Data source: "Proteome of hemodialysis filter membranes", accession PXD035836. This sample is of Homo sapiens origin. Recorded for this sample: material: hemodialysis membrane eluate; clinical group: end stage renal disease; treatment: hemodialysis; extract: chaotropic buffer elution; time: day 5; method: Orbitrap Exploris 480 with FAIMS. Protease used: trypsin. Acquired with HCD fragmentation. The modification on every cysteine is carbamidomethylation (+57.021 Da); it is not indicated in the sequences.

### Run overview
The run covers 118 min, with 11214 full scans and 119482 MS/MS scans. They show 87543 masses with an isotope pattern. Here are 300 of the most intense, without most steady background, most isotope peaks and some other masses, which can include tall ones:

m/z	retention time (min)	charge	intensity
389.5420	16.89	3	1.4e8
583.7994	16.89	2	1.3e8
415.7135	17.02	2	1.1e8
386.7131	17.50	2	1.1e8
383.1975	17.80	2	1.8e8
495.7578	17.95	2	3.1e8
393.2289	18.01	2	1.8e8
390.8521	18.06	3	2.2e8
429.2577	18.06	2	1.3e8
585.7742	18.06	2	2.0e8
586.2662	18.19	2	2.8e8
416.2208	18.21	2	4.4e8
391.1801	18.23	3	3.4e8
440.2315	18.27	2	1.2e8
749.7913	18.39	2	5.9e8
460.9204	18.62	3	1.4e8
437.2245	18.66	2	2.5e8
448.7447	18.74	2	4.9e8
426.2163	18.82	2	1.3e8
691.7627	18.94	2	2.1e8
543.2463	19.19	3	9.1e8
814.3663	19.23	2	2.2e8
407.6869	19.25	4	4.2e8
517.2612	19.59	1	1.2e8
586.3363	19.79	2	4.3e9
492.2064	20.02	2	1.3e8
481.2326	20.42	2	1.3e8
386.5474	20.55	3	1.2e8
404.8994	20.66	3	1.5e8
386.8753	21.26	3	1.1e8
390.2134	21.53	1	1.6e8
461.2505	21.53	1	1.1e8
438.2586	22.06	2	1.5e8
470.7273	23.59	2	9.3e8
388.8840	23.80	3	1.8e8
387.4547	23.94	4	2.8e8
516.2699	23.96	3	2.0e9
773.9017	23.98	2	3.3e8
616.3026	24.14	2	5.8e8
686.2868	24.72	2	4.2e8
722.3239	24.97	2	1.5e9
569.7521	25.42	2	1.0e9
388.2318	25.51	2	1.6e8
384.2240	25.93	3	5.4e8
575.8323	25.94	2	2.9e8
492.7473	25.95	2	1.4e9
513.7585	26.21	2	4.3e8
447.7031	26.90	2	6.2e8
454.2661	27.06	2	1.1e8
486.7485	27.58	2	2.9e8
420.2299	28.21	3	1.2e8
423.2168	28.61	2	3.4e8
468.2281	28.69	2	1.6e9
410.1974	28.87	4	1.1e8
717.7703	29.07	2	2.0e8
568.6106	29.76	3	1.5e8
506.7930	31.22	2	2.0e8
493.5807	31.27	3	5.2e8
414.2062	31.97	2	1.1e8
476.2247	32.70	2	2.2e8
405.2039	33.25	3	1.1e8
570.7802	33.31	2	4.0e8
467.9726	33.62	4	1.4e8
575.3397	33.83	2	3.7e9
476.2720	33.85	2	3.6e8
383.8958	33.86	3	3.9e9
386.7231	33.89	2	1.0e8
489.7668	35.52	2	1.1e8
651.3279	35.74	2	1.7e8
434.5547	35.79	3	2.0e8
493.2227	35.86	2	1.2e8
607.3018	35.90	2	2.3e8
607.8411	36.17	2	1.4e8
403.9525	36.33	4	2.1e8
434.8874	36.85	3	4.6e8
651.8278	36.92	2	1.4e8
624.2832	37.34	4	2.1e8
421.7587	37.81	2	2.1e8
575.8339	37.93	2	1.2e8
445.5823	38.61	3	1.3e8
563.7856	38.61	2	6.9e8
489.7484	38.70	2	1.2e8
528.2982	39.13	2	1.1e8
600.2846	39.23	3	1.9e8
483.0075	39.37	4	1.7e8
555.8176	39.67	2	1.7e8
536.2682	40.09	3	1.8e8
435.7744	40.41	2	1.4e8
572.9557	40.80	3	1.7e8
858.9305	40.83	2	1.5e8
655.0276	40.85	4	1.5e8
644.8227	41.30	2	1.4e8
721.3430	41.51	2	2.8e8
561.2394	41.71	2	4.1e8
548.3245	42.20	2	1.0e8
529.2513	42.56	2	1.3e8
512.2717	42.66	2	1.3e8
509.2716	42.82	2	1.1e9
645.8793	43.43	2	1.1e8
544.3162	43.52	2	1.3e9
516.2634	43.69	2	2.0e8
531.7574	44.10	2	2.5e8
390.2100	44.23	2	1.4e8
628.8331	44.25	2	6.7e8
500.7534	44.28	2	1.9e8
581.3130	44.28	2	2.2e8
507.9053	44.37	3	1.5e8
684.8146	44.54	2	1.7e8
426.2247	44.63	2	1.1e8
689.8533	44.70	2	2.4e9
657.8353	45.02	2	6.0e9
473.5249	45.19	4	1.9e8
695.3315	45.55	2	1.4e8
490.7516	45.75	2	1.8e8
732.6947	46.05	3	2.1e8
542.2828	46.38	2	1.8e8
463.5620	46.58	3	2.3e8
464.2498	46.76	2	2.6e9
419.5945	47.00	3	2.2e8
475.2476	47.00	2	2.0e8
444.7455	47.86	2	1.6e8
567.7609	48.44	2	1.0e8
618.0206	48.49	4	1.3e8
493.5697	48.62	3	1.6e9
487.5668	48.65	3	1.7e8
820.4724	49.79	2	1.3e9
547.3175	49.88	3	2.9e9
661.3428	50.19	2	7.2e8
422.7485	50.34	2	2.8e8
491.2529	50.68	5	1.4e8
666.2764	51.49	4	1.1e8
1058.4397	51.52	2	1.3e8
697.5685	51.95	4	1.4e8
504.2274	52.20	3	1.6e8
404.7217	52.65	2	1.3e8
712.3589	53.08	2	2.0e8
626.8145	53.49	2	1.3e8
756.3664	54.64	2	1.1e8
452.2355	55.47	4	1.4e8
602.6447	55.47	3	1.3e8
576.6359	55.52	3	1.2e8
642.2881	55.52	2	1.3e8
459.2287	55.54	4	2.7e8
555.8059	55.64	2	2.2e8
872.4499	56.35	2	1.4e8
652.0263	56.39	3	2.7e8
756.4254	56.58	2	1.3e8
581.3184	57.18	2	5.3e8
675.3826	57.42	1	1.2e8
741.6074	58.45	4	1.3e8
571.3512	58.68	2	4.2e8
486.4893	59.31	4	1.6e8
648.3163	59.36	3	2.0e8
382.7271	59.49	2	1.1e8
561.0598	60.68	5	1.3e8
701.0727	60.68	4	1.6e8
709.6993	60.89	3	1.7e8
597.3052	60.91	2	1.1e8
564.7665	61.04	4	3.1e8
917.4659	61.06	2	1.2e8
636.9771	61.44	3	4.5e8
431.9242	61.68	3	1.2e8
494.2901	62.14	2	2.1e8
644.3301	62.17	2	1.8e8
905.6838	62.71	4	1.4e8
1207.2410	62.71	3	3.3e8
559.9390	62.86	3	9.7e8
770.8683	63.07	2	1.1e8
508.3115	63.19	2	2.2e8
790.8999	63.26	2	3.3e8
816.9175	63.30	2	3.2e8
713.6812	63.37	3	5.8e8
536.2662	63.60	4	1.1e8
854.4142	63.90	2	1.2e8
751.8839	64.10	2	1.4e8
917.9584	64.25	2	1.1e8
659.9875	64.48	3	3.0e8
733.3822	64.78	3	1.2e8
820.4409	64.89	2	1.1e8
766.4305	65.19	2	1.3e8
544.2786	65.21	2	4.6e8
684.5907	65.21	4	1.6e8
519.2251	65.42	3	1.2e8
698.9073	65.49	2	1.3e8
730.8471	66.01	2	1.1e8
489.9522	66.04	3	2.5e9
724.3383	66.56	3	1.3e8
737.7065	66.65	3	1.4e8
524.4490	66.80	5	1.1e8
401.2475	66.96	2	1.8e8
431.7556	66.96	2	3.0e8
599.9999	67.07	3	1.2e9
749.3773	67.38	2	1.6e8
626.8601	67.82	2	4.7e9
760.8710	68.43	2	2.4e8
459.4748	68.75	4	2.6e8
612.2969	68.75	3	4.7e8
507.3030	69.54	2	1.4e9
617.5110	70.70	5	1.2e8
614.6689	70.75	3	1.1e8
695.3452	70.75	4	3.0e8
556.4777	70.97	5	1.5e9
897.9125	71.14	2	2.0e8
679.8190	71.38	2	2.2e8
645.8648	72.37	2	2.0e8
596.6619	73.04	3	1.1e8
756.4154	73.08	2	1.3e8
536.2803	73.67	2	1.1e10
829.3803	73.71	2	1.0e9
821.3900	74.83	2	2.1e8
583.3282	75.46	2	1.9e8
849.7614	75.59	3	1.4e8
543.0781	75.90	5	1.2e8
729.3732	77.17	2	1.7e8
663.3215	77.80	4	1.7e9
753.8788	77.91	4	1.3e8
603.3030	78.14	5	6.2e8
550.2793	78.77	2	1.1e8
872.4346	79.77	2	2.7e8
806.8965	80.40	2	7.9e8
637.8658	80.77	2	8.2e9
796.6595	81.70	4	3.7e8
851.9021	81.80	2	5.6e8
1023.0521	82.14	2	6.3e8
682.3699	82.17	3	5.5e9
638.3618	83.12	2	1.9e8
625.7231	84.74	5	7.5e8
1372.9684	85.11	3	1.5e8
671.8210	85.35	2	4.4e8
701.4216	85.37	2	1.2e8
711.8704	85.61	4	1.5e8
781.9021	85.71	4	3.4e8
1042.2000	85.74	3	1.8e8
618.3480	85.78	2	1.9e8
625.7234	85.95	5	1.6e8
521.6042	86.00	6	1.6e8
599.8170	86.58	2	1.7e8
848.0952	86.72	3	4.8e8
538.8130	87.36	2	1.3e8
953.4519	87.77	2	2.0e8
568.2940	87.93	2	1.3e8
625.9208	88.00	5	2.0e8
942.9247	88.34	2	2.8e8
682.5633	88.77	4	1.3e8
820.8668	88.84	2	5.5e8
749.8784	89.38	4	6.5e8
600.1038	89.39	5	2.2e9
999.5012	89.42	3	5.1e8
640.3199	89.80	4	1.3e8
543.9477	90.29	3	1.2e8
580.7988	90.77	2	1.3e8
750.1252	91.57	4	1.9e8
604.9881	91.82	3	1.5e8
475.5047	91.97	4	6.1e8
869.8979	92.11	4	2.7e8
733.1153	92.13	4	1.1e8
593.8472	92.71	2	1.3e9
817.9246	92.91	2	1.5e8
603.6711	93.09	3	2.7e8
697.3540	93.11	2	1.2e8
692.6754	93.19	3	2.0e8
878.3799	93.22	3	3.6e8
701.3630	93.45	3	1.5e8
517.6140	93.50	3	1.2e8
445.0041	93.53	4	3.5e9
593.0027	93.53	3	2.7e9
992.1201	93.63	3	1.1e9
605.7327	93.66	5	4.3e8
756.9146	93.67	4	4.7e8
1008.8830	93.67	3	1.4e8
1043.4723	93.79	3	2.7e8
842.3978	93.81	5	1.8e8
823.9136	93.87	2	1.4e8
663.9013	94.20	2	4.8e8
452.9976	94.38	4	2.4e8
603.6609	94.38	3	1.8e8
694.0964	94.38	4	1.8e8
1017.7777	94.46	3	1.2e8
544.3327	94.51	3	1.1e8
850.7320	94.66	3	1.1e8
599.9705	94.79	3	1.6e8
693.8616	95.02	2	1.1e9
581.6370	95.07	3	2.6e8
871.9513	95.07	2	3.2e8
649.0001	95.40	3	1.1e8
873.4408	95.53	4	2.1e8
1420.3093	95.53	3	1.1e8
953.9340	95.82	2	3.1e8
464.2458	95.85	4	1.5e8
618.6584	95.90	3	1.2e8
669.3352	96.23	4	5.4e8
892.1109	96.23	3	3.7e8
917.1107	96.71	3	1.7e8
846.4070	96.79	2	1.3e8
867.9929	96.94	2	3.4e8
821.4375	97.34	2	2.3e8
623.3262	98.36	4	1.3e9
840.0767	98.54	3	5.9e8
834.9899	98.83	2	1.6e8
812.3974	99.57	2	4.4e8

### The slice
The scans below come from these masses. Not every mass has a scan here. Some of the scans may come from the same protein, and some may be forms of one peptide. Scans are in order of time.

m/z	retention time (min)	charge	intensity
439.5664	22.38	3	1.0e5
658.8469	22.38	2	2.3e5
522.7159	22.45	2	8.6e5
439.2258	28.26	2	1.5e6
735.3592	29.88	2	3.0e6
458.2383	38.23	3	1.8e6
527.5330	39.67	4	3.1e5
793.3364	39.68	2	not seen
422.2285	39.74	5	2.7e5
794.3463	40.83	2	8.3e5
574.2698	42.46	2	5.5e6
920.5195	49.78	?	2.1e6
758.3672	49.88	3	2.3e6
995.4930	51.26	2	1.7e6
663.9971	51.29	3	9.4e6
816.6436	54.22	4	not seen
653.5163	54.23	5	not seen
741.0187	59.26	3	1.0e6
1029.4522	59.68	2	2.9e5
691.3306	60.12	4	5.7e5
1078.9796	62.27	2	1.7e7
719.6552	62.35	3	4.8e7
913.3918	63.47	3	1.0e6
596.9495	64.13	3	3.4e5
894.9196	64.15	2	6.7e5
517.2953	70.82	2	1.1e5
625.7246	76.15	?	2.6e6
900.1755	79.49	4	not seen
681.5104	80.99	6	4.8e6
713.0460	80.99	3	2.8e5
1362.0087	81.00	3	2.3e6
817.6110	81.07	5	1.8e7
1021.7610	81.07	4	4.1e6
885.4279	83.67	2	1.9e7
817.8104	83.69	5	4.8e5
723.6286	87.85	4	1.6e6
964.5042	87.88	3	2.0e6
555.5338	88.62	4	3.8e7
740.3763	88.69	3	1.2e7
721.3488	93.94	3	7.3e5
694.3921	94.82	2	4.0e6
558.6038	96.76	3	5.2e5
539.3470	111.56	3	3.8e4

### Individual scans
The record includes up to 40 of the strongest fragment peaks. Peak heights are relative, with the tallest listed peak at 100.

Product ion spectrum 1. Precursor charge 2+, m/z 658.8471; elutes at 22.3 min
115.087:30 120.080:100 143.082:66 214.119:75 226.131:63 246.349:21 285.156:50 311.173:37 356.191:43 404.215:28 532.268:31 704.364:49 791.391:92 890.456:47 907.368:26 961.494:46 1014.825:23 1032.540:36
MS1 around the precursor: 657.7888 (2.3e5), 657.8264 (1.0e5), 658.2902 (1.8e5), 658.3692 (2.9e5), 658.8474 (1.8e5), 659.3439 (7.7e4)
Ions assigned:
- y10+, 890.456
- y11+, 961.494
- y12+, 1032.540
- b2+, 143.082
- b3+, 214.119
- b4+, 285.156
- b5+, 356.191
- a2+, 115.087
Interpretation: AAAAAAAAAKNGSSGK (confidence 90%)

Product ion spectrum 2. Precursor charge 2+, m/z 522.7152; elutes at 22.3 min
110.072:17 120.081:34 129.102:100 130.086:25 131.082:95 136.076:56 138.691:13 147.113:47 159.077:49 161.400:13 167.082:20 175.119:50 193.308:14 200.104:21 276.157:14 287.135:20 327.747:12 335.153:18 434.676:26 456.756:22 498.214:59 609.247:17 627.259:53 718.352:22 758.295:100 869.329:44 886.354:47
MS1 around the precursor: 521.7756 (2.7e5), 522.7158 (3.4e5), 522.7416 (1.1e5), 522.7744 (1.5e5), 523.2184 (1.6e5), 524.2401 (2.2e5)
Ions assigned:
- y1+, 175.119
- y2+, 335.153
- y3+, 498.214
- y4+, 627.259
- y5+, 758.295
- y6+, 886.354
- b2+, 159.077
- b3+, 287.135
- y4-H2O+, 609.247
- y6-NH3+, 869.329
- y6-H2O++, 434.676
- a2+, 131.082
- internal-AQ, 200.104
- immonium Y, 136.076
Interpretation: SAQMEYCR (confidence 99%)

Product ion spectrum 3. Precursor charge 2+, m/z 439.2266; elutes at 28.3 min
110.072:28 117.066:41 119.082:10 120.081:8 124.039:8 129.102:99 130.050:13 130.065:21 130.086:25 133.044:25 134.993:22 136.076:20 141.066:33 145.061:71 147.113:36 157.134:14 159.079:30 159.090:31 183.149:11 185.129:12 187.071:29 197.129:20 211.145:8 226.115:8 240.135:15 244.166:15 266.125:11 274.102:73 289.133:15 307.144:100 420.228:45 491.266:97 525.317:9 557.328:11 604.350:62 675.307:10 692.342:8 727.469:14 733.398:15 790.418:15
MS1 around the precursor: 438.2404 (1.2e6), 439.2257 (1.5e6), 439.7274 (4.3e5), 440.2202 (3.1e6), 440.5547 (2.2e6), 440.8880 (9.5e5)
Ions assigned:
- y1+, 147.113
- y2+, 307.144
- y3+, 420.228
- y4+, 491.266
- y5+, 604.350
- y6+, 733.398
- y7+, 790.418
- b2+, 145.061
- b3+, 274.102
- y1-H2O+, 129.102
- y1-NH3+, 130.086
- y2-H2O+, 289.133
- a2+, 117.066
- internal-IA-CO, 157.134
- internal-GE-CO, 159.079
- internal-IA, 185.129
- internal-GE, 187.071
- immonium C(cam), 133.044
Interpretation: SGEIALCK (confidence 99%)

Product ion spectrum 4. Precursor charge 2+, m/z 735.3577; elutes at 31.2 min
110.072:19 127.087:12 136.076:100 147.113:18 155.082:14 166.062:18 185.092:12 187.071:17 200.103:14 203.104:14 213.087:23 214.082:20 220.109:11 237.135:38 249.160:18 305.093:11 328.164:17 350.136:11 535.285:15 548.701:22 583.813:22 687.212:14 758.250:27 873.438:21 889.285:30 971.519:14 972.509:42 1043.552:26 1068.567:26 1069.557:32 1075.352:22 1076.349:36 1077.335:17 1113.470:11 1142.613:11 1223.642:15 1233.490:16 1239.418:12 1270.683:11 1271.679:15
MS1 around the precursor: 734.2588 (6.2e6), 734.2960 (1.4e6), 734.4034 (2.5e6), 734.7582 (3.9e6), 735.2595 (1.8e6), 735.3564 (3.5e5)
Ions assigned:
- y1+, 147.113
- y9+, 971.519
- y10+, 1068.567
- b3+, 305.093
Interpretation: SCGPPPQLSNGEVK (confidence 90%)
Likely co-fragmented peptide: AQQVAVQEQEIAR [z=2] - b2+ 200.103, b3+ 328.164, y7+ 873.438, y8+ 972.509, y9+ 1043.552, y10+ 1142.613, y11+ 1270.683

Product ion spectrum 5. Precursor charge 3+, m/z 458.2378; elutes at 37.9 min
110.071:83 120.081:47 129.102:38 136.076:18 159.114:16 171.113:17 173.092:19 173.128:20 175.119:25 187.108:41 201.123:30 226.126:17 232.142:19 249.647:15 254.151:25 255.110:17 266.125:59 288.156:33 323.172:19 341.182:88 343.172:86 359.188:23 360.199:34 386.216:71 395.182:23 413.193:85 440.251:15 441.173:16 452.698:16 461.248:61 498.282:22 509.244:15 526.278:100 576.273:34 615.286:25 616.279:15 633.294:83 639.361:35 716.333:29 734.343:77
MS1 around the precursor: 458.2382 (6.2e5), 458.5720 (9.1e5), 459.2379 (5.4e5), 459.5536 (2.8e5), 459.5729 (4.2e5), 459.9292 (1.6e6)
Ions assigned:
- y1+, 175.119
- y2+, 232.142
- y3+, 360.199
- y4+, 461.248
- y5+, 576.273
- y6+, 633.294
- y7+, 734.343
- b2+, 266.125
- b3+, 413.193
- b4+, 526.278
- b5+, 639.361
- y3-NH3+, 343.172
- y6-H2O+, 615.286
- y7-H2O+, 716.333
- b3-H2O+, 395.182
- a4+, 498.282
- immonium H, 110.071
- immonium F, 120.081
Interpretation: HQFLLTGDTQGR (confidence 99%)

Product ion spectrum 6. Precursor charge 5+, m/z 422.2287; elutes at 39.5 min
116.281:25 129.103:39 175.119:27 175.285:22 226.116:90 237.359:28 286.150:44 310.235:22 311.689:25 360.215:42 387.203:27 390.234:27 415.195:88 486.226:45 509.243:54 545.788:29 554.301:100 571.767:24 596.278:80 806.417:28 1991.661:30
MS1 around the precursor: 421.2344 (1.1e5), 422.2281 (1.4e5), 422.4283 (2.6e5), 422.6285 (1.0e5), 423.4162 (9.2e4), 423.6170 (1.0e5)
Ions assigned:
- y1+, 175.119
- y5+, 509.243
- y6+, 596.278
- y8+, 806.417
- b2+, 286.150
- b3+, 415.195
- b4+, 486.226
- b10++, 554.301
- b10-NH3++, 545.788
- a3+, 387.203
Interpretation: REEAPSLRPAPPPISGGGYR (confidence 90%)

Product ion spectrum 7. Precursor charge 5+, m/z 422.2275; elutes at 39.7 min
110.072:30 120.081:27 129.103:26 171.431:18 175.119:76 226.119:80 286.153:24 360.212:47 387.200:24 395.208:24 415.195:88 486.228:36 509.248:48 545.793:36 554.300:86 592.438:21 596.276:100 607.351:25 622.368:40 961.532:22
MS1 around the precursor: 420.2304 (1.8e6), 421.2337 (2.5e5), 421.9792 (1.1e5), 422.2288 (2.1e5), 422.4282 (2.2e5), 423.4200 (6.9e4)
Same precursor as scan 6 and at about the same time. Recurring here: scan 6's b2+, b3+, b4+, b10++, y1+, y5+ and y6+.
Ions assigned:
- y1+, 175.119
- y3+, 395.208
- y5+, 509.248
- y6+, 596.276
- b2+, 286.153
- b3+, 415.195
- b4+, 486.228
- b10++, 554.300
- b10-NH3++, 545.793
- a3+, 387.200
- internal-PSLRPA, 622.368
Interpretation: REEAPSLRPAPPPISGGGYR (confidence 90%)

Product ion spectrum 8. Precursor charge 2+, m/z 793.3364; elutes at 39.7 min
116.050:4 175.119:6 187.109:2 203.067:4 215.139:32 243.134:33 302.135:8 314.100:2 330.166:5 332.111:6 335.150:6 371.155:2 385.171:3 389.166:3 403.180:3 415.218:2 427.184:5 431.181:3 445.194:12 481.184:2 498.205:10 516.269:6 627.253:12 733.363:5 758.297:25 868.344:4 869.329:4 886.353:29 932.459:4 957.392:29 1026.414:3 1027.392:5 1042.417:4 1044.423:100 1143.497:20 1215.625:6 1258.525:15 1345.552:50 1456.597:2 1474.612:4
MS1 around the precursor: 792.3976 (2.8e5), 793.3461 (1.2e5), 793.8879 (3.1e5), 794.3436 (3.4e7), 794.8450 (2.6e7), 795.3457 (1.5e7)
Against scan 2, the neutral mass is about 541.24 Da heavier. Recurring here: that scan's y1+, y2+ and y4+.
Ions assigned:
- y1+, 175.119
- y2+, 335.150
- y4+, 627.253
- y8+, 1042.417
- b2+, 243.134
- b3+, 330.166
- b4+, 445.194
- y3-NH3+, 481.184
- b4-H2O+, 427.184
- a2+, 215.139
- internal-SDV, 302.135
- internal-ESD-H2O, 314.100
- internal-ESD, 332.111
- internal-SDVS(-h2o), 371.155
- internal-ESDV, 431.181
Interpretation: LESDVS(-h2o)AQM(ox)EYCR (confidence 80%); else LESDVSAQM(ox)E(-h2o)YCR (confidence 5%)

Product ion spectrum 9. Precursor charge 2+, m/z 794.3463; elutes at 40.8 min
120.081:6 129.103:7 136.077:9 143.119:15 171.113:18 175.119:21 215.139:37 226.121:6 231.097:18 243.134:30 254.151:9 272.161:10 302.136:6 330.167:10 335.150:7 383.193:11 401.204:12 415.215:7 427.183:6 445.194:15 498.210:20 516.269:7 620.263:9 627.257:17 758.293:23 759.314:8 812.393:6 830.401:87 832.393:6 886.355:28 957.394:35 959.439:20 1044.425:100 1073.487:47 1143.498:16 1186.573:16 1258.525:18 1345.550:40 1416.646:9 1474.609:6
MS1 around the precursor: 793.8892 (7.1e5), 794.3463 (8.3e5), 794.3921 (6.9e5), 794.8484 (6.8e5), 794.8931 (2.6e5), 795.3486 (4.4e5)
Compared with scan 2, the neutral mass is about 543.26 Da heavier. The peaks in common include scan 2's y1+, y2+, y3+, y4+, y5+ and y6+. Shifted by that mass: that scan's b3+ to 830.401 (b8+ here).
Ions assigned:
- y1+, 175.119
- y2+, 335.150
- y3+, 498.210
- y4+, 627.257
- y5+, 758.293
- y6+, 886.355
- y7+, 957.394
- y8+, 1044.425
- y9+, 1143.498
- y10+, 1258.525
- y11+, 1345.550
- y12+, 1474.609
- b2+, 243.134
- b3+, 330.167
- b4+, 445.194
- b8+, 830.401
- b4-H2O+, 427.183
- a2+, 215.139
- internal-SDV, 302.136
- immonium Y, 136.077
Interpretation: LESDVSAQMEYCR (confidence 99%)
Likely co-fragmented peptide: AVTELNEPLSNEDR [z=2] - b2+ 171.113, b3+ 272.161, b4+ 401.204, y5+ 620.263, y8+ 959.439, y9+ 1073.487, y10+ 1186.573

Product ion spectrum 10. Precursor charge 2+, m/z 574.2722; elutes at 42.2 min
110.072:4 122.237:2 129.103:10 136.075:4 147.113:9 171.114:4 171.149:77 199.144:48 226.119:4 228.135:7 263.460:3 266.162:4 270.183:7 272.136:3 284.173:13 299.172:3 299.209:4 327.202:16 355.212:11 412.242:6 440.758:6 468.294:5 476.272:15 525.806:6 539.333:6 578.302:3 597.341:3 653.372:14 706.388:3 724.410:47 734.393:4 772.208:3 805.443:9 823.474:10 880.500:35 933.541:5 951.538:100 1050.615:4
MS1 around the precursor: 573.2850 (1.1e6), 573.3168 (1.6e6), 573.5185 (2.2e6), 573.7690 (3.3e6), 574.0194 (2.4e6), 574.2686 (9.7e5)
Ions assigned:
- y1+, 147.113
- y2+, 284.173
- y3+, 355.212
- y5+, 597.341
- y5++, 299.172
- y6+, 734.393
- y1-H2O+, 129.103
- y2-H2O+, 266.162
- immonium H, 110.072
Interpretation: M(ox)EHHLEAHK (confidence 85%)

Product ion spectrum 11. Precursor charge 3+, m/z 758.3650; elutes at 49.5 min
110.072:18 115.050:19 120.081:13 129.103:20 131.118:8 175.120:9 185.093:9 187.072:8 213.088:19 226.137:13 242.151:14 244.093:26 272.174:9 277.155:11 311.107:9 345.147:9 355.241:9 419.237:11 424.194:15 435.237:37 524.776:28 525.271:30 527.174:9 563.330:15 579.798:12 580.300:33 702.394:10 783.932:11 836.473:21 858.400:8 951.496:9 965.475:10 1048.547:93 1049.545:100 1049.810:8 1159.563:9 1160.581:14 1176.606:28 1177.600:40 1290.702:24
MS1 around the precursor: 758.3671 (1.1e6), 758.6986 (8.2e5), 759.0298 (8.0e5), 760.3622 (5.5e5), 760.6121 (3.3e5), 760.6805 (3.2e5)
Ions assigned:
- y1+, 175.120
- y3+, 435.237
- y4+, 563.330
- y7+, 836.473
- y8+, 951.496
- y9+, 1048.547
- y9++, 524.776
- y10+, 1176.606
- b2+, 115.050
- b3+, 244.093
- b4+, 345.147
- y10-NH3+, 1159.563
- y10-H2O++, 579.798
- y10-NH3++, 580.300
- internal-PD-CO, 185.093
- internal-GE, 187.072
- internal-PD, 213.088
- internal-IQ, 242.151
- internal-YL, 277.155
- internal-M(ox)Y, 311.107
- internal-M(ox)YL, 424.194
- y9+ iso1, 1049.545
- y10+ iso1, 1177.600
Interpretation: GGETSEM(ox)YLIQPDSSVKPYR (confidence 99%)

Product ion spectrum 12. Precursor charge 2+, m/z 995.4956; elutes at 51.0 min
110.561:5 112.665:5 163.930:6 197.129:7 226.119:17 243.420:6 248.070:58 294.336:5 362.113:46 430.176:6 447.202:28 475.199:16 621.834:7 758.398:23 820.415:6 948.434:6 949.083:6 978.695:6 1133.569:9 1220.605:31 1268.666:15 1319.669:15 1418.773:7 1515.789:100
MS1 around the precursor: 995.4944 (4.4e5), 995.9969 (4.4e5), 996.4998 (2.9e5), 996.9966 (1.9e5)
Ions assigned:
- y7+, 948.434
- y9+, 1133.569
- y10+, 1220.605
- y11+, 1319.669
- y13+, 1515.789
- y13++, 758.398
- b2+, 248.070
- b3+, 362.113
- b4+, 475.199
- a4+, 447.202
- internal-PV, 197.129
Interpretation: SCNIPVVSGKECEEIIR (confidence 90%)

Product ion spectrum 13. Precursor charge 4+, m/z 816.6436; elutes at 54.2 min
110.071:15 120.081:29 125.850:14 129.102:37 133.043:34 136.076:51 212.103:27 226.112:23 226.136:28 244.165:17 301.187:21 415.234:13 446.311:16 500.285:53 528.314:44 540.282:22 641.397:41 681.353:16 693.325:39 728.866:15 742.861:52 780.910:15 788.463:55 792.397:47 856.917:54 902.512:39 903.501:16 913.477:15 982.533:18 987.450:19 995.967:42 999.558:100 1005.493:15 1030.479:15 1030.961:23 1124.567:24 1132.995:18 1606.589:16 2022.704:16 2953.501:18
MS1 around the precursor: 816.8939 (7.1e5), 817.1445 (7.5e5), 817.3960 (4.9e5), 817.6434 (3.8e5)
Ions assigned:
- y2+, 244.165
- y3+, 301.187
- y4+, 415.234
- y5+, 528.314
- y6+, 641.397
- y7+, 788.463
- y8+, 902.512
- y9+, 999.558
- y9++, 500.285
- b8+, 1005.493
- b11++, 693.325
- b12++, 742.861
- b13++, 792.397
- b14++, 856.917
- b16++, 995.967
- b18++, 1132.995
- y1-H2O+, 129.102
- y9-NH3+, 982.533
- b16-NH3++, 987.450
- internal-NP, 212.103
- immonium H, 110.071
- immonium F, 120.081
- immonium C(cam), 133.043
- immonium Y, 136.076
Interpretation: EIRKEEYGHNEVVEYDCNPNFIINGPK (confidence 99%)

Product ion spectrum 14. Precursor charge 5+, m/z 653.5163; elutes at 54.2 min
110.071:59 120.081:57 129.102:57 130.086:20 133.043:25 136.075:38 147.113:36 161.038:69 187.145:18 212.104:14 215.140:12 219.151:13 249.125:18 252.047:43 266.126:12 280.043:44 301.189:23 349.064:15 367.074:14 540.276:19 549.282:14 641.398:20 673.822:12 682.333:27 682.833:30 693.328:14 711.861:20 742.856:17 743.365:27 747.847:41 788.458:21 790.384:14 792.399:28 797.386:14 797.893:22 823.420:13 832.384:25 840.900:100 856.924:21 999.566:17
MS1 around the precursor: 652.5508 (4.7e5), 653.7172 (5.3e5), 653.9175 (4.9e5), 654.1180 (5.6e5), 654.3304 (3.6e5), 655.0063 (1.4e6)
Same neutral mass as scan 13, at another charge and at about the same time. Recurring here: scan 13's b11++, b12++, b13++, b14++, y3+, y6+, y7+ and y9+.
Ions assigned:
- y1+, 147.113
- y3+, 301.189
- y6+, 641.398
- y7+, 788.458
- y9+, 999.566
- y14++, 840.900
- b11++, 693.328
- b12++, 742.856
- b13++, 792.399
- b14++, 856.924
- y1-H2O+, 129.102
- y1-NH3+, 130.086
- y14-NH3++, 832.384
- a2+, 215.140
- internal-NP, 212.104
- immonium H, 110.071
- immonium F, 120.081
- immonium C(cam), 133.043
- immonium Y, 136.075
- b12++ iso1, 743.365
Interpretation: EIRKEEYGHNEVVEYDCNPNFIINGPK (confidence 90%)

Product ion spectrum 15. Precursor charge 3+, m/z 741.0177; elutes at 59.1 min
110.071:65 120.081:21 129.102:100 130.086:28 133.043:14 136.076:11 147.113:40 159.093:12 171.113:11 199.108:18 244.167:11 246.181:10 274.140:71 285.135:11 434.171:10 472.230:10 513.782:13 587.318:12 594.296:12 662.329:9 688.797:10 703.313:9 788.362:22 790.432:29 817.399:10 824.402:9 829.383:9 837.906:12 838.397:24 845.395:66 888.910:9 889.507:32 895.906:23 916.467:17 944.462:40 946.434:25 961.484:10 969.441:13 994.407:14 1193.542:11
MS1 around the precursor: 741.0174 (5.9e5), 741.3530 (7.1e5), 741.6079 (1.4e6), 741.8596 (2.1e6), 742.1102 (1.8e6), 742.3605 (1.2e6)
Ions assigned:
- y3+, 274.140
- y4+, 434.171
- b12+, 1193.542
- b14++, 703.313
- b16++, 788.362
- b17++, 837.906
- b17-NH3++, 829.383
- immonium H, 110.071
- immonium C(cam), 133.043
Interpretation: KAPDAGGCLHADPDLGVLCPTG (confidence 90%)

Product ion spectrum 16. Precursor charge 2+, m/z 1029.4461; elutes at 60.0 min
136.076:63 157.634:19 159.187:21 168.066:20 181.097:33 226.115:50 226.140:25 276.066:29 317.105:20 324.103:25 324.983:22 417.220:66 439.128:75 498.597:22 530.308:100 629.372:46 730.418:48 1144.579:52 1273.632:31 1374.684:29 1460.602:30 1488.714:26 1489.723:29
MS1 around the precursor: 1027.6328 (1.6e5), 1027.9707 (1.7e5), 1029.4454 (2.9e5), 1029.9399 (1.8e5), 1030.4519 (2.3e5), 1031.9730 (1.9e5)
Ions assigned:
- y3+, 417.220
- y4+, 530.308
- y5+, 629.372
- y6+, 730.418
- y10+, 1144.579
- y11+, 1273.632
- y12+, 1374.684
- y13+, 1488.714
- b2+, 324.103
- b3+, 439.128
- internal-CD, 276.066
- immonium Y, 136.076
- y13+ iso1, 1489.723
Interpretation: YCDMNTENGGWTVIQNR (confidence 99%)

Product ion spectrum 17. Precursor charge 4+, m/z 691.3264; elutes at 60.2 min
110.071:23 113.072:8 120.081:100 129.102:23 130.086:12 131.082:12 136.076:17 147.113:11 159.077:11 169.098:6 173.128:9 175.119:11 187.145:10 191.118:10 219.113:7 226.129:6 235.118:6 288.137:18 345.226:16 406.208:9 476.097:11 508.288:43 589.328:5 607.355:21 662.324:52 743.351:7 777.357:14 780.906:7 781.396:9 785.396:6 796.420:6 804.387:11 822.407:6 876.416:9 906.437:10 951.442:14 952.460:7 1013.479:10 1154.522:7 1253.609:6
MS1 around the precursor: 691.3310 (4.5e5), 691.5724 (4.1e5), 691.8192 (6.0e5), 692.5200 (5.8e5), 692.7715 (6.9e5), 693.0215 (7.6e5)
Ions assigned:
- y1+, 175.119
- y3+, 345.226
- y4+, 508.288
- y5+, 607.355
- y10+, 1154.522
- y16++, 906.437
- b7+, 822.407
- b8+, 951.442
- b7-H2O+, 804.387
- internal-PA, 169.098
- internal-GMV, 288.137
- immonium F, 120.081
- immonium Y, 136.076
Interpretation: KVQYESSEPADFKVDEDGMVYAVR (confidence 90%)

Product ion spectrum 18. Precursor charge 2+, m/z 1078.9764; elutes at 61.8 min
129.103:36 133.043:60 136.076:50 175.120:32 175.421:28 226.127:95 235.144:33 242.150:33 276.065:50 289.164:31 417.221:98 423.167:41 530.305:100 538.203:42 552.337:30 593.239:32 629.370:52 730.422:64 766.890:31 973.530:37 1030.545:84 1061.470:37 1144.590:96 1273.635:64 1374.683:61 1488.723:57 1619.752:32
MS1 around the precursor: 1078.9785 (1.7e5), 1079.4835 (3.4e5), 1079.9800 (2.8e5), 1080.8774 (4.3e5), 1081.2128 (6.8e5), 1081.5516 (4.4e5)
Compared with scan 16, the neutral mass is about 99.06 Da heavier. The peaks in common include that scan's y3+, y4+, y5+, y6+, y10+, y11+, y12+ and y13+. Shifted by that mass: scan 16's b2+ to 423.167 (b3+ here), b3+ to 538.203 (b4+ here).
Ions assigned:
- y1+, 175.120
- y2+, 289.164
- y3+, 417.221
- y4+, 530.305
- y5+, 629.370
- y6+, 730.422
- y8+, 973.530
- y9+, 1030.545
- y10+, 1144.590
- y11+, 1273.635
- y12+, 1374.683
- y13+, 1488.723
- y14+, 1619.752
- b3+, 423.167
- b4+, 538.203
- a2+, 235.144
- internal-IQ, 242.150
- internal-CD, 276.065
- immonium C(cam), 133.043
- immonium Y, 136.076
Interpretation: VYCDMNTENGGWTVIQNR (confidence 99%)

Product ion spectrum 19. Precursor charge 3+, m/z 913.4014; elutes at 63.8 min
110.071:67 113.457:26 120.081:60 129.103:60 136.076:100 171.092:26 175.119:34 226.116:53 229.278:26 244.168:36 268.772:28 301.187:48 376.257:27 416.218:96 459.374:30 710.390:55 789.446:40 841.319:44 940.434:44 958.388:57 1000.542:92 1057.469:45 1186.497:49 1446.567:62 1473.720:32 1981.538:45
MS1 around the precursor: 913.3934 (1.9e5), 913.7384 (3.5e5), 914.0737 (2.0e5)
Ions assigned:
- y2+, 244.168
- y3+, 301.187
- y4+, 416.218
- y7+, 789.446
- y9+, 1000.542
- y16++, 940.434
- b8+, 958.388
- b9+, 1057.469
- b10+, 1186.497
- y1-H2O+, 129.103
- b7-H2O+, 841.319
- b12-H2O+, 1446.567
- immonium H, 110.071
- immonium F, 120.081
- immonium Y, 136.076
Interpretation: EEYGHNEVVEYDCNPNFIIN(deam)GPK (confidence 90%)

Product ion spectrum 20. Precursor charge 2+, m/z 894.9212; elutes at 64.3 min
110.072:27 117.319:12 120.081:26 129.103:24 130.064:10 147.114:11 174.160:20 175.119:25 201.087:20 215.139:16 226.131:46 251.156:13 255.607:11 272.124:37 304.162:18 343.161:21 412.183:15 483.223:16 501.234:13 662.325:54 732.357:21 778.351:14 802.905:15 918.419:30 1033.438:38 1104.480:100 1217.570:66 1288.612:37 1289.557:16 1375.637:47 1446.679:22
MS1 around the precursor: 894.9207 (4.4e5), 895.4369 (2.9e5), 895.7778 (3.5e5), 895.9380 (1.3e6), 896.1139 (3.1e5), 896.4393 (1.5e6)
Ions assigned:
- y1+, 175.119
- y2+, 304.162
- y6+, 732.357
- y8+, 918.419
- y9+, 1033.438
- y10+, 1104.480
- y11+, 1217.570
- y12+, 1288.612
- y13+, 1375.637
- y14+, 1446.679
- b2+, 201.087
- b3+, 272.124
- b4+, 343.161
- b6+, 501.234
- b6-H2O+, 483.223
Interpretation: AEAAASALADADADLEER (confidence 99%)

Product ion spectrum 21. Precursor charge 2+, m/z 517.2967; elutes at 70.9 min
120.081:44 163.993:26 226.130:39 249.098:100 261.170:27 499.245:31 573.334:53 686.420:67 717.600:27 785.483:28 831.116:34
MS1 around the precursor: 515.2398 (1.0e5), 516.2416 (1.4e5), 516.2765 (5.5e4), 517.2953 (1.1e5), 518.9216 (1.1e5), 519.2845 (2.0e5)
Ions assigned:
- y5+, 573.334
- y6+, 686.420
- y7+, 785.483
- b2+, 249.098
Interpretation: (pyro)-QHVLGDLLR (confidence 90%)

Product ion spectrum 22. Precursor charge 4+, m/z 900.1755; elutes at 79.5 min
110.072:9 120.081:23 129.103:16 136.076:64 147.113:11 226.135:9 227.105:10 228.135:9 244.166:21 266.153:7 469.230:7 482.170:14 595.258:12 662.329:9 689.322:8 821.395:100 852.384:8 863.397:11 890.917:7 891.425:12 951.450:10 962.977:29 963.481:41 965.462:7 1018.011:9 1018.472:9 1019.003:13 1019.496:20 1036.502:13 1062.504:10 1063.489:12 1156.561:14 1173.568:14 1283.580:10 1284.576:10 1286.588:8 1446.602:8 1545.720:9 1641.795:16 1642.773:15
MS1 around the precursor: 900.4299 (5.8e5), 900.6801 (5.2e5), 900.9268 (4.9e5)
Ions assigned:
- y7+, 863.397
- y9+, 1019.496
- y10+, 1156.561
- y14+, 1641.795
- y14++, 821.395
- y17++, 962.977
- b4+, 482.170
- b5+, 595.258
- b9+, 1063.489
- b11+, 1283.580
- b12+, 1446.602
- b13+, 1545.720
- y18-H2O++, 1018.011
- y18-NH3++, 1018.472
- internal-PE, 227.105
- internal-VQ, 228.135
- internal-PELE, 469.230
- internal-PELEYG, 689.322
- immonium H, 110.072
- immonium Y, 136.076
- y17++ iso1, 963.481
- b11+ iso1, 1284.576
Interpretation: TCGYIPELEYGYVQPSVPPYQHGVSVEVNCR (confidence 90%)

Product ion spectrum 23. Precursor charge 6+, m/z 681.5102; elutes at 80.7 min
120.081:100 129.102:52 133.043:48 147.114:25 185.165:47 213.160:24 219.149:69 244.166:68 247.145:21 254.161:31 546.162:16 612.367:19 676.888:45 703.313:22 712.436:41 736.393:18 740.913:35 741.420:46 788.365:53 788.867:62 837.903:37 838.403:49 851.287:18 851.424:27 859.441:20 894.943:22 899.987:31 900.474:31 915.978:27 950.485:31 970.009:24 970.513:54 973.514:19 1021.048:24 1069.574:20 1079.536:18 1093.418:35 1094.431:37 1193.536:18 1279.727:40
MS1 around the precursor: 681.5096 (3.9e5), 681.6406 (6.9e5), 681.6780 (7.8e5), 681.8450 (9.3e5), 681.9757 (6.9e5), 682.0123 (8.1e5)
Relative to scan 15, this peptide measures about 1862.99 Da heavier. Shared peaks include that scan's b12+, b14++, b16++ and b17++.
Ions assigned:
- y10++, 612.367
- y11++, 676.888
- y12++, 740.913
- y16++, 970.009
- b12+, 1193.536
- b14++, 703.313
- b16++, 788.365
- b17++, 837.903
- immonium C(cam), 133.043
- y12++ iso1, 741.420
- b16++ iso1, 788.867
- b17++ iso1, 838.403
- y16++ iso1, 970.513
Interpretation: KAPDAGGCLHADPDLGVLCPTGCQLQEALLQQERPIR (confidence 60%)

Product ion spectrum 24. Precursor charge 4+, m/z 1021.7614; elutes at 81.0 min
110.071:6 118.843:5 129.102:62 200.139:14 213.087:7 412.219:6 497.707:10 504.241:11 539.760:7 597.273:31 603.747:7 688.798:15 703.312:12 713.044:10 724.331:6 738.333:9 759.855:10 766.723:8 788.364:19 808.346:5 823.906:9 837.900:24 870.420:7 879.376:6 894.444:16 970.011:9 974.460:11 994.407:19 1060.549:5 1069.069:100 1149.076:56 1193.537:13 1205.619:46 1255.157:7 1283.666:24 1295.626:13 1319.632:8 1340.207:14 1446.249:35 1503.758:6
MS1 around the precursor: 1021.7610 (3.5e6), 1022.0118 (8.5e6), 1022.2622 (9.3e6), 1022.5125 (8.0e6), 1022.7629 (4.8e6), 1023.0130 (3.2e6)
Relative to scan 15, this peptide measures about 1862.99 Da heavier. Shared peaks include scan 15's b12+, b14++, b16++ and b17++.
Ions assigned:
- y16++, 970.011
- y18++, 1069.069
- y18+++, 713.044
- y19++, 1149.076
- y20++, 1205.619
- y21++, 1255.157
- y22++, 1283.666
- y23++, 1340.207
- y25++, 1446.249
- y26++, 1503.758
- y35+++, 1295.626
- b2+, 200.139
- b4+, 412.219
- b9+, 870.420
- b10++, 504.241
- b11++, 539.760
- b12+, 1193.537
- b12++, 597.273
- b14++, 703.312
- b15++, 759.855
- b16++, 788.364
- b17++, 837.900
- b18++, 894.444
- b19++, 974.460
- y18-NH3++, 1060.549
- internal-PD, 213.087
- immonium H, 110.071
Interpretation: KAPDAGGCLHADPDLGVLCPTGCQLQEALLQQERPIR (confidence 90%)

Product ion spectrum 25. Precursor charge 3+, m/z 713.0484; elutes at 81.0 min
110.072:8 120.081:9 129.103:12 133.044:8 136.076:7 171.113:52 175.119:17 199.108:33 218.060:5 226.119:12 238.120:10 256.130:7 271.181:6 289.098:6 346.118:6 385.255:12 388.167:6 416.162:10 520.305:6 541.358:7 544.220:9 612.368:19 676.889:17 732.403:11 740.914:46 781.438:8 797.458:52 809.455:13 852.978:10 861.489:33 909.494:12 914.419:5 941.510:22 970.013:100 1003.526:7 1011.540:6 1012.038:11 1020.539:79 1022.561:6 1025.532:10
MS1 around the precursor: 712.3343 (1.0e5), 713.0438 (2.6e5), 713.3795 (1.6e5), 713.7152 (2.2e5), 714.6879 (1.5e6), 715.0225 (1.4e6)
Ions assigned:
- y1+, 175.119
- y3+, 385.255
- y4+, 541.358
- y4++, 271.181
- y8++, 520.305
- y10++, 612.368
- y11++, 676.889
- y12++, 740.914
- y13++, 797.458
- y14++, 861.489
- y15++, 941.510
- y16++, 970.013
- y17++, 1020.539
- b2+, 199.108
- b3+, 256.130
- b4+, 416.162
- b5+, 544.220
- y6-NH3+, 781.438
- y7-NH3+, 909.494
- y12-NH3++, 732.403
- y14-NH3++, 852.978
- y17-H2O++, 1011.540
- y17-NH3++, 1012.038
- b3-H2O+, 238.120
- a2+, 171.113
- a4+, 388.167
- internal-GC, 218.060
- internal-CQ, 289.098
- internal-GCQ, 346.118
- immonium C(cam), 133.044
Interpretation: PTGCQLQEALLQQERPIR (confidence 99%)

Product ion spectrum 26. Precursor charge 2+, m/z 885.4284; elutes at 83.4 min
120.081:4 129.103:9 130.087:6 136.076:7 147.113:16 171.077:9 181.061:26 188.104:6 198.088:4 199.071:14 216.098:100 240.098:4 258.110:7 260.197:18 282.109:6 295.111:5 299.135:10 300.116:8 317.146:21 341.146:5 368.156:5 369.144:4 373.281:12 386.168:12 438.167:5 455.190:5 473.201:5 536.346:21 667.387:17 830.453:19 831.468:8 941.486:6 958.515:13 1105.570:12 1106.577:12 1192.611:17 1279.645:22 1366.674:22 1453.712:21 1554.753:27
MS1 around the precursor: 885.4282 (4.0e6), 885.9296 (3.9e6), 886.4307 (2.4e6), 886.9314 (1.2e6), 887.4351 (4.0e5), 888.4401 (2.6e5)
Ions assigned:
- y1+, 147.113
- y2+, 260.197
- y3+, 373.281
- y4+, 536.346
- y5+, 667.387
- y6+, 830.453
- y7+, 958.515
- y8+, 1105.570
- y9+, 1192.611
- y10+, 1279.645
- y11+, 1366.674
- y12+, 1453.712
- y13+, 1554.753
- b2+, 216.098
- b3+, 317.146
- y1-H2O+, 129.103
- y1-NH3+, 130.087
- y7-NH3+, 941.486
- b2-H2O+, 198.088
- b2-NH3+, 199.071
- b3-H2O+, 299.135
- b3-NH3+, 300.116
- b4-H2O+, 386.168
- b5-H2O+, 473.201
- a2+, 188.104
- internal-YM, 295.111
- immonium F, 120.081
- immonium Y, 136.076
- y8+ iso1, 1106.577
Interpretation: SQTSSSSFQYMYLLK (confidence 99%)

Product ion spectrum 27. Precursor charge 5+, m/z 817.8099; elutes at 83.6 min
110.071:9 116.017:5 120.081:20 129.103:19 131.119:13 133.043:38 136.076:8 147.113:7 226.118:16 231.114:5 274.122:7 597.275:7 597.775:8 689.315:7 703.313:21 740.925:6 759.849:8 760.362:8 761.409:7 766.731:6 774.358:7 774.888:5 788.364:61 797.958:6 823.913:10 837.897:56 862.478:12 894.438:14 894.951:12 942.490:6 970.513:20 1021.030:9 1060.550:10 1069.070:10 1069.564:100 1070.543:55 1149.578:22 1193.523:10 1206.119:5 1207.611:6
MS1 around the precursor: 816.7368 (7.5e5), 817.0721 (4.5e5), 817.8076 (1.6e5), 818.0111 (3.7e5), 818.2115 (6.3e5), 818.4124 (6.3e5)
Ions assigned:
- y13++, 797.958
- y16++, 970.513
- y17++, 1021.030
- y18++, 1069.564
- y19++, 1149.578
- y20++, 1206.119
- b12+, 1193.523
- b12++, 597.275
- b14++, 703.313
- b15++, 759.849
- b16++, 788.364
- b17++, 837.897
- b18++, 894.438
- y18-H2O++, 1060.550
- internal-CL, 274.122
- immonium H, 110.071
- immonium C(cam), 133.043
- b12++ iso1, 597.775
Interpretation: KAPDAGGCLHADPDLGVLCPTGCQLQEALLQ(deam)QERPIR (confidence 25%); else KAPDAGGCLHADPDLGVLCPTGCQLQEALLQQ(deam)ERPIR (confidence 25%); else KAPDAGGCLHADPDLGVLCPTGCQLQ(deam)EALLQQERPIR (confidence 20%); else KAPDAGGCLHADPDLGVLCPTGCQ(deam)LQEALLQQERPIR (confidence 15%)

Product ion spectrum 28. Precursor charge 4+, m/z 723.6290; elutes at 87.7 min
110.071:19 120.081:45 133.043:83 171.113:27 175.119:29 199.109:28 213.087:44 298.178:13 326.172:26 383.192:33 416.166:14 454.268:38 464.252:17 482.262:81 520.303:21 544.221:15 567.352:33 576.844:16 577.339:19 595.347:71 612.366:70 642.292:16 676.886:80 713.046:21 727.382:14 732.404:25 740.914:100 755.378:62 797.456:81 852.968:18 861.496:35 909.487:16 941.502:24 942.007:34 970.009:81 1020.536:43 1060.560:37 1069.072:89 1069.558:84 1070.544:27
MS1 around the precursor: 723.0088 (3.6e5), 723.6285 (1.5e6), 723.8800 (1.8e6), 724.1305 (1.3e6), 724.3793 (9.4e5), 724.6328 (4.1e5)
Compared with scan 25, this peptide measures about 754.36 Da heavier. The peaks in common include that scan's y10++, y11++, y12++, y13++, y14++, y15++, y16++ and y17++.
Ions assigned:
- y1+, 175.119
- y8++, 520.303
- y9++, 576.844
- y10++, 612.366
- y11++, 676.886
- y12++, 740.914
- y13++, 797.456
- y14++, 861.496
- y15++, 941.502
- y16++, 970.009
- y17++, 1020.536
- y18++, 1069.072
- y18+++, 713.046
- b2+, 213.087
- b3+, 326.172
- b4+, 383.192
- b5+, 482.262
- b6+, 595.347
- b7+, 755.378
- y7-NH3+, 909.487
- y12-NH3++, 732.404
- y14-NH3++, 852.968
- y18-NH3++, 1060.560
- b5-H2O+, 464.252
- b6-H2O+, 577.339
- a3+, 298.178
- a5+, 454.268
- a6+, 567.352
- a7+, 727.382
- internal-LG, 171.113
- internal-PT, 199.109
- internal-PTGCQ, 544.221
- immonium C(cam), 133.043
- y15++ iso1, 942.007
Interpretation: PDLGVLCPTGCQLQEALLQQERPIR (confidence 99%)

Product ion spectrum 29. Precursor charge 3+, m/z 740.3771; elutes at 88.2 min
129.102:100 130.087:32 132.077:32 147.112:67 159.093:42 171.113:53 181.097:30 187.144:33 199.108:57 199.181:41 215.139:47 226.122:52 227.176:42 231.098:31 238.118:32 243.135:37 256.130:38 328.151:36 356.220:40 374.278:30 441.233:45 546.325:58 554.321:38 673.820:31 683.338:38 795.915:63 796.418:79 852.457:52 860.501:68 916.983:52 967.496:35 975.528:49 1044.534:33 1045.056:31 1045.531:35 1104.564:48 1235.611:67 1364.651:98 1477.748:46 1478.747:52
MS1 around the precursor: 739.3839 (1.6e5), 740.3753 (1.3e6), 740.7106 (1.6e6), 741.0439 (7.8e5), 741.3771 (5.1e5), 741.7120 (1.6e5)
Ions assigned:
- y1+, 147.112
- y3+, 374.278
- y5+, 546.325
- y7+, 860.501
- y8+, 975.528
- y9+, 1104.564
- y10+, 1235.611
- y11+, 1364.651
- y12+, 1477.748
- y13++, 795.915
- y14++, 852.457
- y15++, 916.983
- y16++, 967.496
- y18++, 1044.534
- y1-H2O+, 129.102
- y1-NH3+, 130.087
- y11-H2O++, 673.820
- internal-PT-CO, 171.113
- internal-PT-H2O, 181.097
- internal-PT, 199.108
- internal-LL-CO, 199.181
- internal-EL-CO, 215.139
- internal-LL, 227.176
- internal-TE, 231.098
- internal-GPT-H2O, 238.118
- internal-EL, 243.135
- internal-GPT, 256.130
- internal-PTE, 328.151
- internal-ELL, 356.220
- internal-PTEL, 441.233
- internal-PTELL, 554.321
- immonium W, 159.093
- y13++ iso1, 796.418
- y12+ iso1, 1478.747
Interpretation: MGPTELLIEMEDWKGDKVK (confidence 99%)

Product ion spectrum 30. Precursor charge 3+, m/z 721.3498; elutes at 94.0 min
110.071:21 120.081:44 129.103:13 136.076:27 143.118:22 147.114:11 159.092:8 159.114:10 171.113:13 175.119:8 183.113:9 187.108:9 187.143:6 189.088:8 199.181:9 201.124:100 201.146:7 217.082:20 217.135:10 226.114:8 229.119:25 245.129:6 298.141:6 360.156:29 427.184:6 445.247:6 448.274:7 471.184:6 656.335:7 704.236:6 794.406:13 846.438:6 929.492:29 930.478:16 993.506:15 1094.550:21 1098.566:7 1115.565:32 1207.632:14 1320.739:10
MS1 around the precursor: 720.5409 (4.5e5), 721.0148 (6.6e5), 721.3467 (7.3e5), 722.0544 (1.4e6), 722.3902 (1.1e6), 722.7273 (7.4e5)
Ions assigned:
- y1+, 147.114
- y4+, 448.274
- y8+, 929.492
- y9+, 1115.565
- y13++, 794.406
- b2+, 229.119
- y1-H2O+, 129.103
- b3-H2O+, 298.141
- b4-H2O+, 427.184
- a2+, 201.124
- internal-ST, 189.088
- internal-SE, 217.082
- internal-PF-CO, 217.135
- internal-PF, 245.129
- internal-PFD, 360.156
- immonium H, 110.071
- immonium F, 120.081
- immonium W, 159.092
Interpretation: DLSEEPFDIWGTWHSTLK isolated at M+1 (confidence 90%)

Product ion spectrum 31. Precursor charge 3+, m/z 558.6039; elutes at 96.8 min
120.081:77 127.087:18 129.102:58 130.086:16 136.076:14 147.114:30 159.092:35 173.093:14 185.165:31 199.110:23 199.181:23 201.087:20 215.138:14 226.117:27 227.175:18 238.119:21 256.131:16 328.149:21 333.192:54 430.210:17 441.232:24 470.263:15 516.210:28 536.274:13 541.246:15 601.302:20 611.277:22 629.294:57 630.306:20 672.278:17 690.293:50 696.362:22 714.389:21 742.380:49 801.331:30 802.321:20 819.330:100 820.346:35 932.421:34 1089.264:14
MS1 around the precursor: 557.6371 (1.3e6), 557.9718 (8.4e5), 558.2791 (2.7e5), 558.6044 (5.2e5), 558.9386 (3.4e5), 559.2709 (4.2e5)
Compared with scan 29, the neutral mass is about 545.32 Da lighter. Shared peaks include scan 29's y1+. Shifted by that mass: scan 29's y8+ to 430.210 (y3+ here), y10+ to 690.293 (y5+ here), y11+ to 819.330 (y6+ here), y12+ to 932.421 (y7+ here).
Ions assigned:
- y1+, 147.114
- y2+, 333.192
- y3+, 430.210
- y5+, 690.293
- y6+, 819.330
- y7+, 932.421
- b5+, 516.210
- b6+, 629.294
- b7+, 742.380
- y1-H2O+, 129.102
- y1-NH3+, 130.086
- y4-H2O+, 541.246
- y5-H2O+, 672.278
- y6-H2O+, 801.331
- y6-NH3+, 802.321
- b6-H2O+, 611.277
- a6+, 601.302
- a7+, 714.389
- internal-PT, 199.110
- internal-LL-CO, 199.181
- internal-LL, 227.175
- internal-GPT-H2O, 238.119
- internal-GPT, 256.131
- internal-PTE, 328.149
- internal-PTEL, 441.232
- immonium W, 159.092
Interpretation: MGPTELLIEMED(-h2o)WK (confidence 85%); else MGPTELLIEME(-h2o)DWK (confidence 5%)

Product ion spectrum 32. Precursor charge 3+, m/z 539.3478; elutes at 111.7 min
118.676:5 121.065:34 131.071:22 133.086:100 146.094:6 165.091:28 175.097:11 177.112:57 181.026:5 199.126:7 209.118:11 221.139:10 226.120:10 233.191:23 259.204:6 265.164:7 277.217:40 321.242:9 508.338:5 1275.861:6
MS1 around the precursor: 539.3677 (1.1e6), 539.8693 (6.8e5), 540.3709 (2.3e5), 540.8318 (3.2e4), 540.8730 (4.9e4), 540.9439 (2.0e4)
Ions assigned: no assignments
Interpretation: unknown

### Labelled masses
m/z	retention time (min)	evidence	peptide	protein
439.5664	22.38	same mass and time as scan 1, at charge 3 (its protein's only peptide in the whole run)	AAAAAAAAAKNGSSGK	PHOX2B (rests on one peptide)
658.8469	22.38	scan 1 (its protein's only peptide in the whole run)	AAAAAAAAAKNGSSGK	PHOX2B (rests on one peptide)
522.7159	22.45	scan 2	SAQMEYCR	FGB
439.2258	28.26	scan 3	SGEIALCK	CDH2
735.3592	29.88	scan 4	SCGPPPQLSNGEVK	CFHR5
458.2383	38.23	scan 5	HQFLLTGDTQGR	A1BG
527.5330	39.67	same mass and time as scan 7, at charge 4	REEAPSLRPAPPPISGGGYR	FGB
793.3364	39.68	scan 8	LESDVS(-h2o)AQM(ox)EYCR (site uncertain)	FGB
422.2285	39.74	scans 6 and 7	REEAPSLRPAPPPISGGGYR	FGB
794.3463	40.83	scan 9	LESDVSAQMEYCR	FGB
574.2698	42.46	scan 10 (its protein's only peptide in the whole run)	M(ox)EHHLEAHK	SGMS1 (rests on one peptide)
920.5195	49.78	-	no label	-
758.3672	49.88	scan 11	GGETSEM(ox)YLIQPDSSVKPYR	FGB
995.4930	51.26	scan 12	SCNIPVVSGKECEEIIR	FGB
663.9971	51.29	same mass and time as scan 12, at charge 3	SCNIPVVSGKECEEIIR	FGB
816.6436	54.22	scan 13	EIRKEEYGHNEVVEYDCNPNFIINGPK	CFHR5
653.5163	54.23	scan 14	EIRKEEYGHNEVVEYDCNPNFIINGPK	CFHR5
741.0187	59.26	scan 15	KAPDAGGCLHADPDLGVLCPTG	FGB
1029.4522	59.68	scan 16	YCDMNTENGGWTVIQNR	FGB
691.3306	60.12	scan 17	KVQYESSEPADFKVDEDGMVYAVR	CDH2
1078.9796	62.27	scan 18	VYCDMNTENGGWTVIQNR	FGB
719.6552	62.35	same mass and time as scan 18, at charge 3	VYCDMNTENGGWTVIQNR	FGB
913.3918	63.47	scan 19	EEYGHNEVVEYDCNPNFIIN(deam)GPK	CFHR5
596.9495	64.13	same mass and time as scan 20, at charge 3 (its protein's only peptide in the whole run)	AEAAASALADADADLEER	CHMP2A (rests on one peptide)
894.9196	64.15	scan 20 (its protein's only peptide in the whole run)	AEAAASALADADADLEER	CHMP2A (rests on one peptide)
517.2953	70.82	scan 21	(pyro)-QHVLGDLLR	PKHD1L1
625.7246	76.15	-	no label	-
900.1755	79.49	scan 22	TCGYIPELEYGYVQPSVPPYQHGVSVEVNCR	CFHR5
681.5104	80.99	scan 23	KAPDAGGCLHADPDLGVLCPTGCQLQEALLQQERPIR (uncertain)	FGB, if the peptide is right
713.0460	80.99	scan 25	PTGCQLQEALLQQERPIR	FGB
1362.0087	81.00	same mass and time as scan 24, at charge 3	KAPDAGGCLHADPDLGVLCPTGCQLQEALLQQERPIR	FGB
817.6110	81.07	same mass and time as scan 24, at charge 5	KAPDAGGCLHADPDLGVLCPTGCQLQEALLQQERPIR	FGB
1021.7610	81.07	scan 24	KAPDAGGCLHADPDLGVLCPTGCQLQEALLQQERPIR	FGB
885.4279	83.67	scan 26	SQTSSSSFQYMYLLK	FGB
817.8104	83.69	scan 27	KAPDAGGCLHADPDLGVLCPTGCQLQEALLQ(deam)QERPIR (site uncertain)	FGB
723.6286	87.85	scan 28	PDLGVLCPTGCQLQEALLQQERPIR	FGB
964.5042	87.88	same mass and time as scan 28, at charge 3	PDLGVLCPTGCQLQEALLQQERPIR	FGB
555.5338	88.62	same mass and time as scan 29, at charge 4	MGPTELLIEMEDWKGDKVK	FGB
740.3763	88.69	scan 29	MGPTELLIEMEDWKGDKVK	FGB
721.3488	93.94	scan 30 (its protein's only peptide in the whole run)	DLSEEPFDIWGTWHSTLK isolated at M+1	ARHGAP6 (rests on one peptide)
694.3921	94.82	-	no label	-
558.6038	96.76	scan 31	MGPTELLIEMED(-h2o)WK (site uncertain)	FGB
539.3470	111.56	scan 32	no label	-

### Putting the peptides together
- Scans 2, 6, 7, 8, 9, 11, 12, 15, 16, 18, 24, 25, 26, 27, 28, 29 and 31: 14 peptides of Fibrinogen beta chain (FGB, P02675). These scans cover residues 53-72, 88-124, 138-152, 212-224, 230-246, 248-285 and 335-353 of its 491 residues. Scan 23 may belong here too.
- Scans 3 and 17: 2 peptides of Cadherin-2 (CDH2, P19022). These scans cover residues 26-33 and 68-91 of its 906 residues.
- Scans 4, 13, 14, 19 and 22: 4 peptides of Complement factor H-related protein 5 (CFHR5, Q9BXR6). These scans cover residues 207-247 and 268-298 of its 569 residues.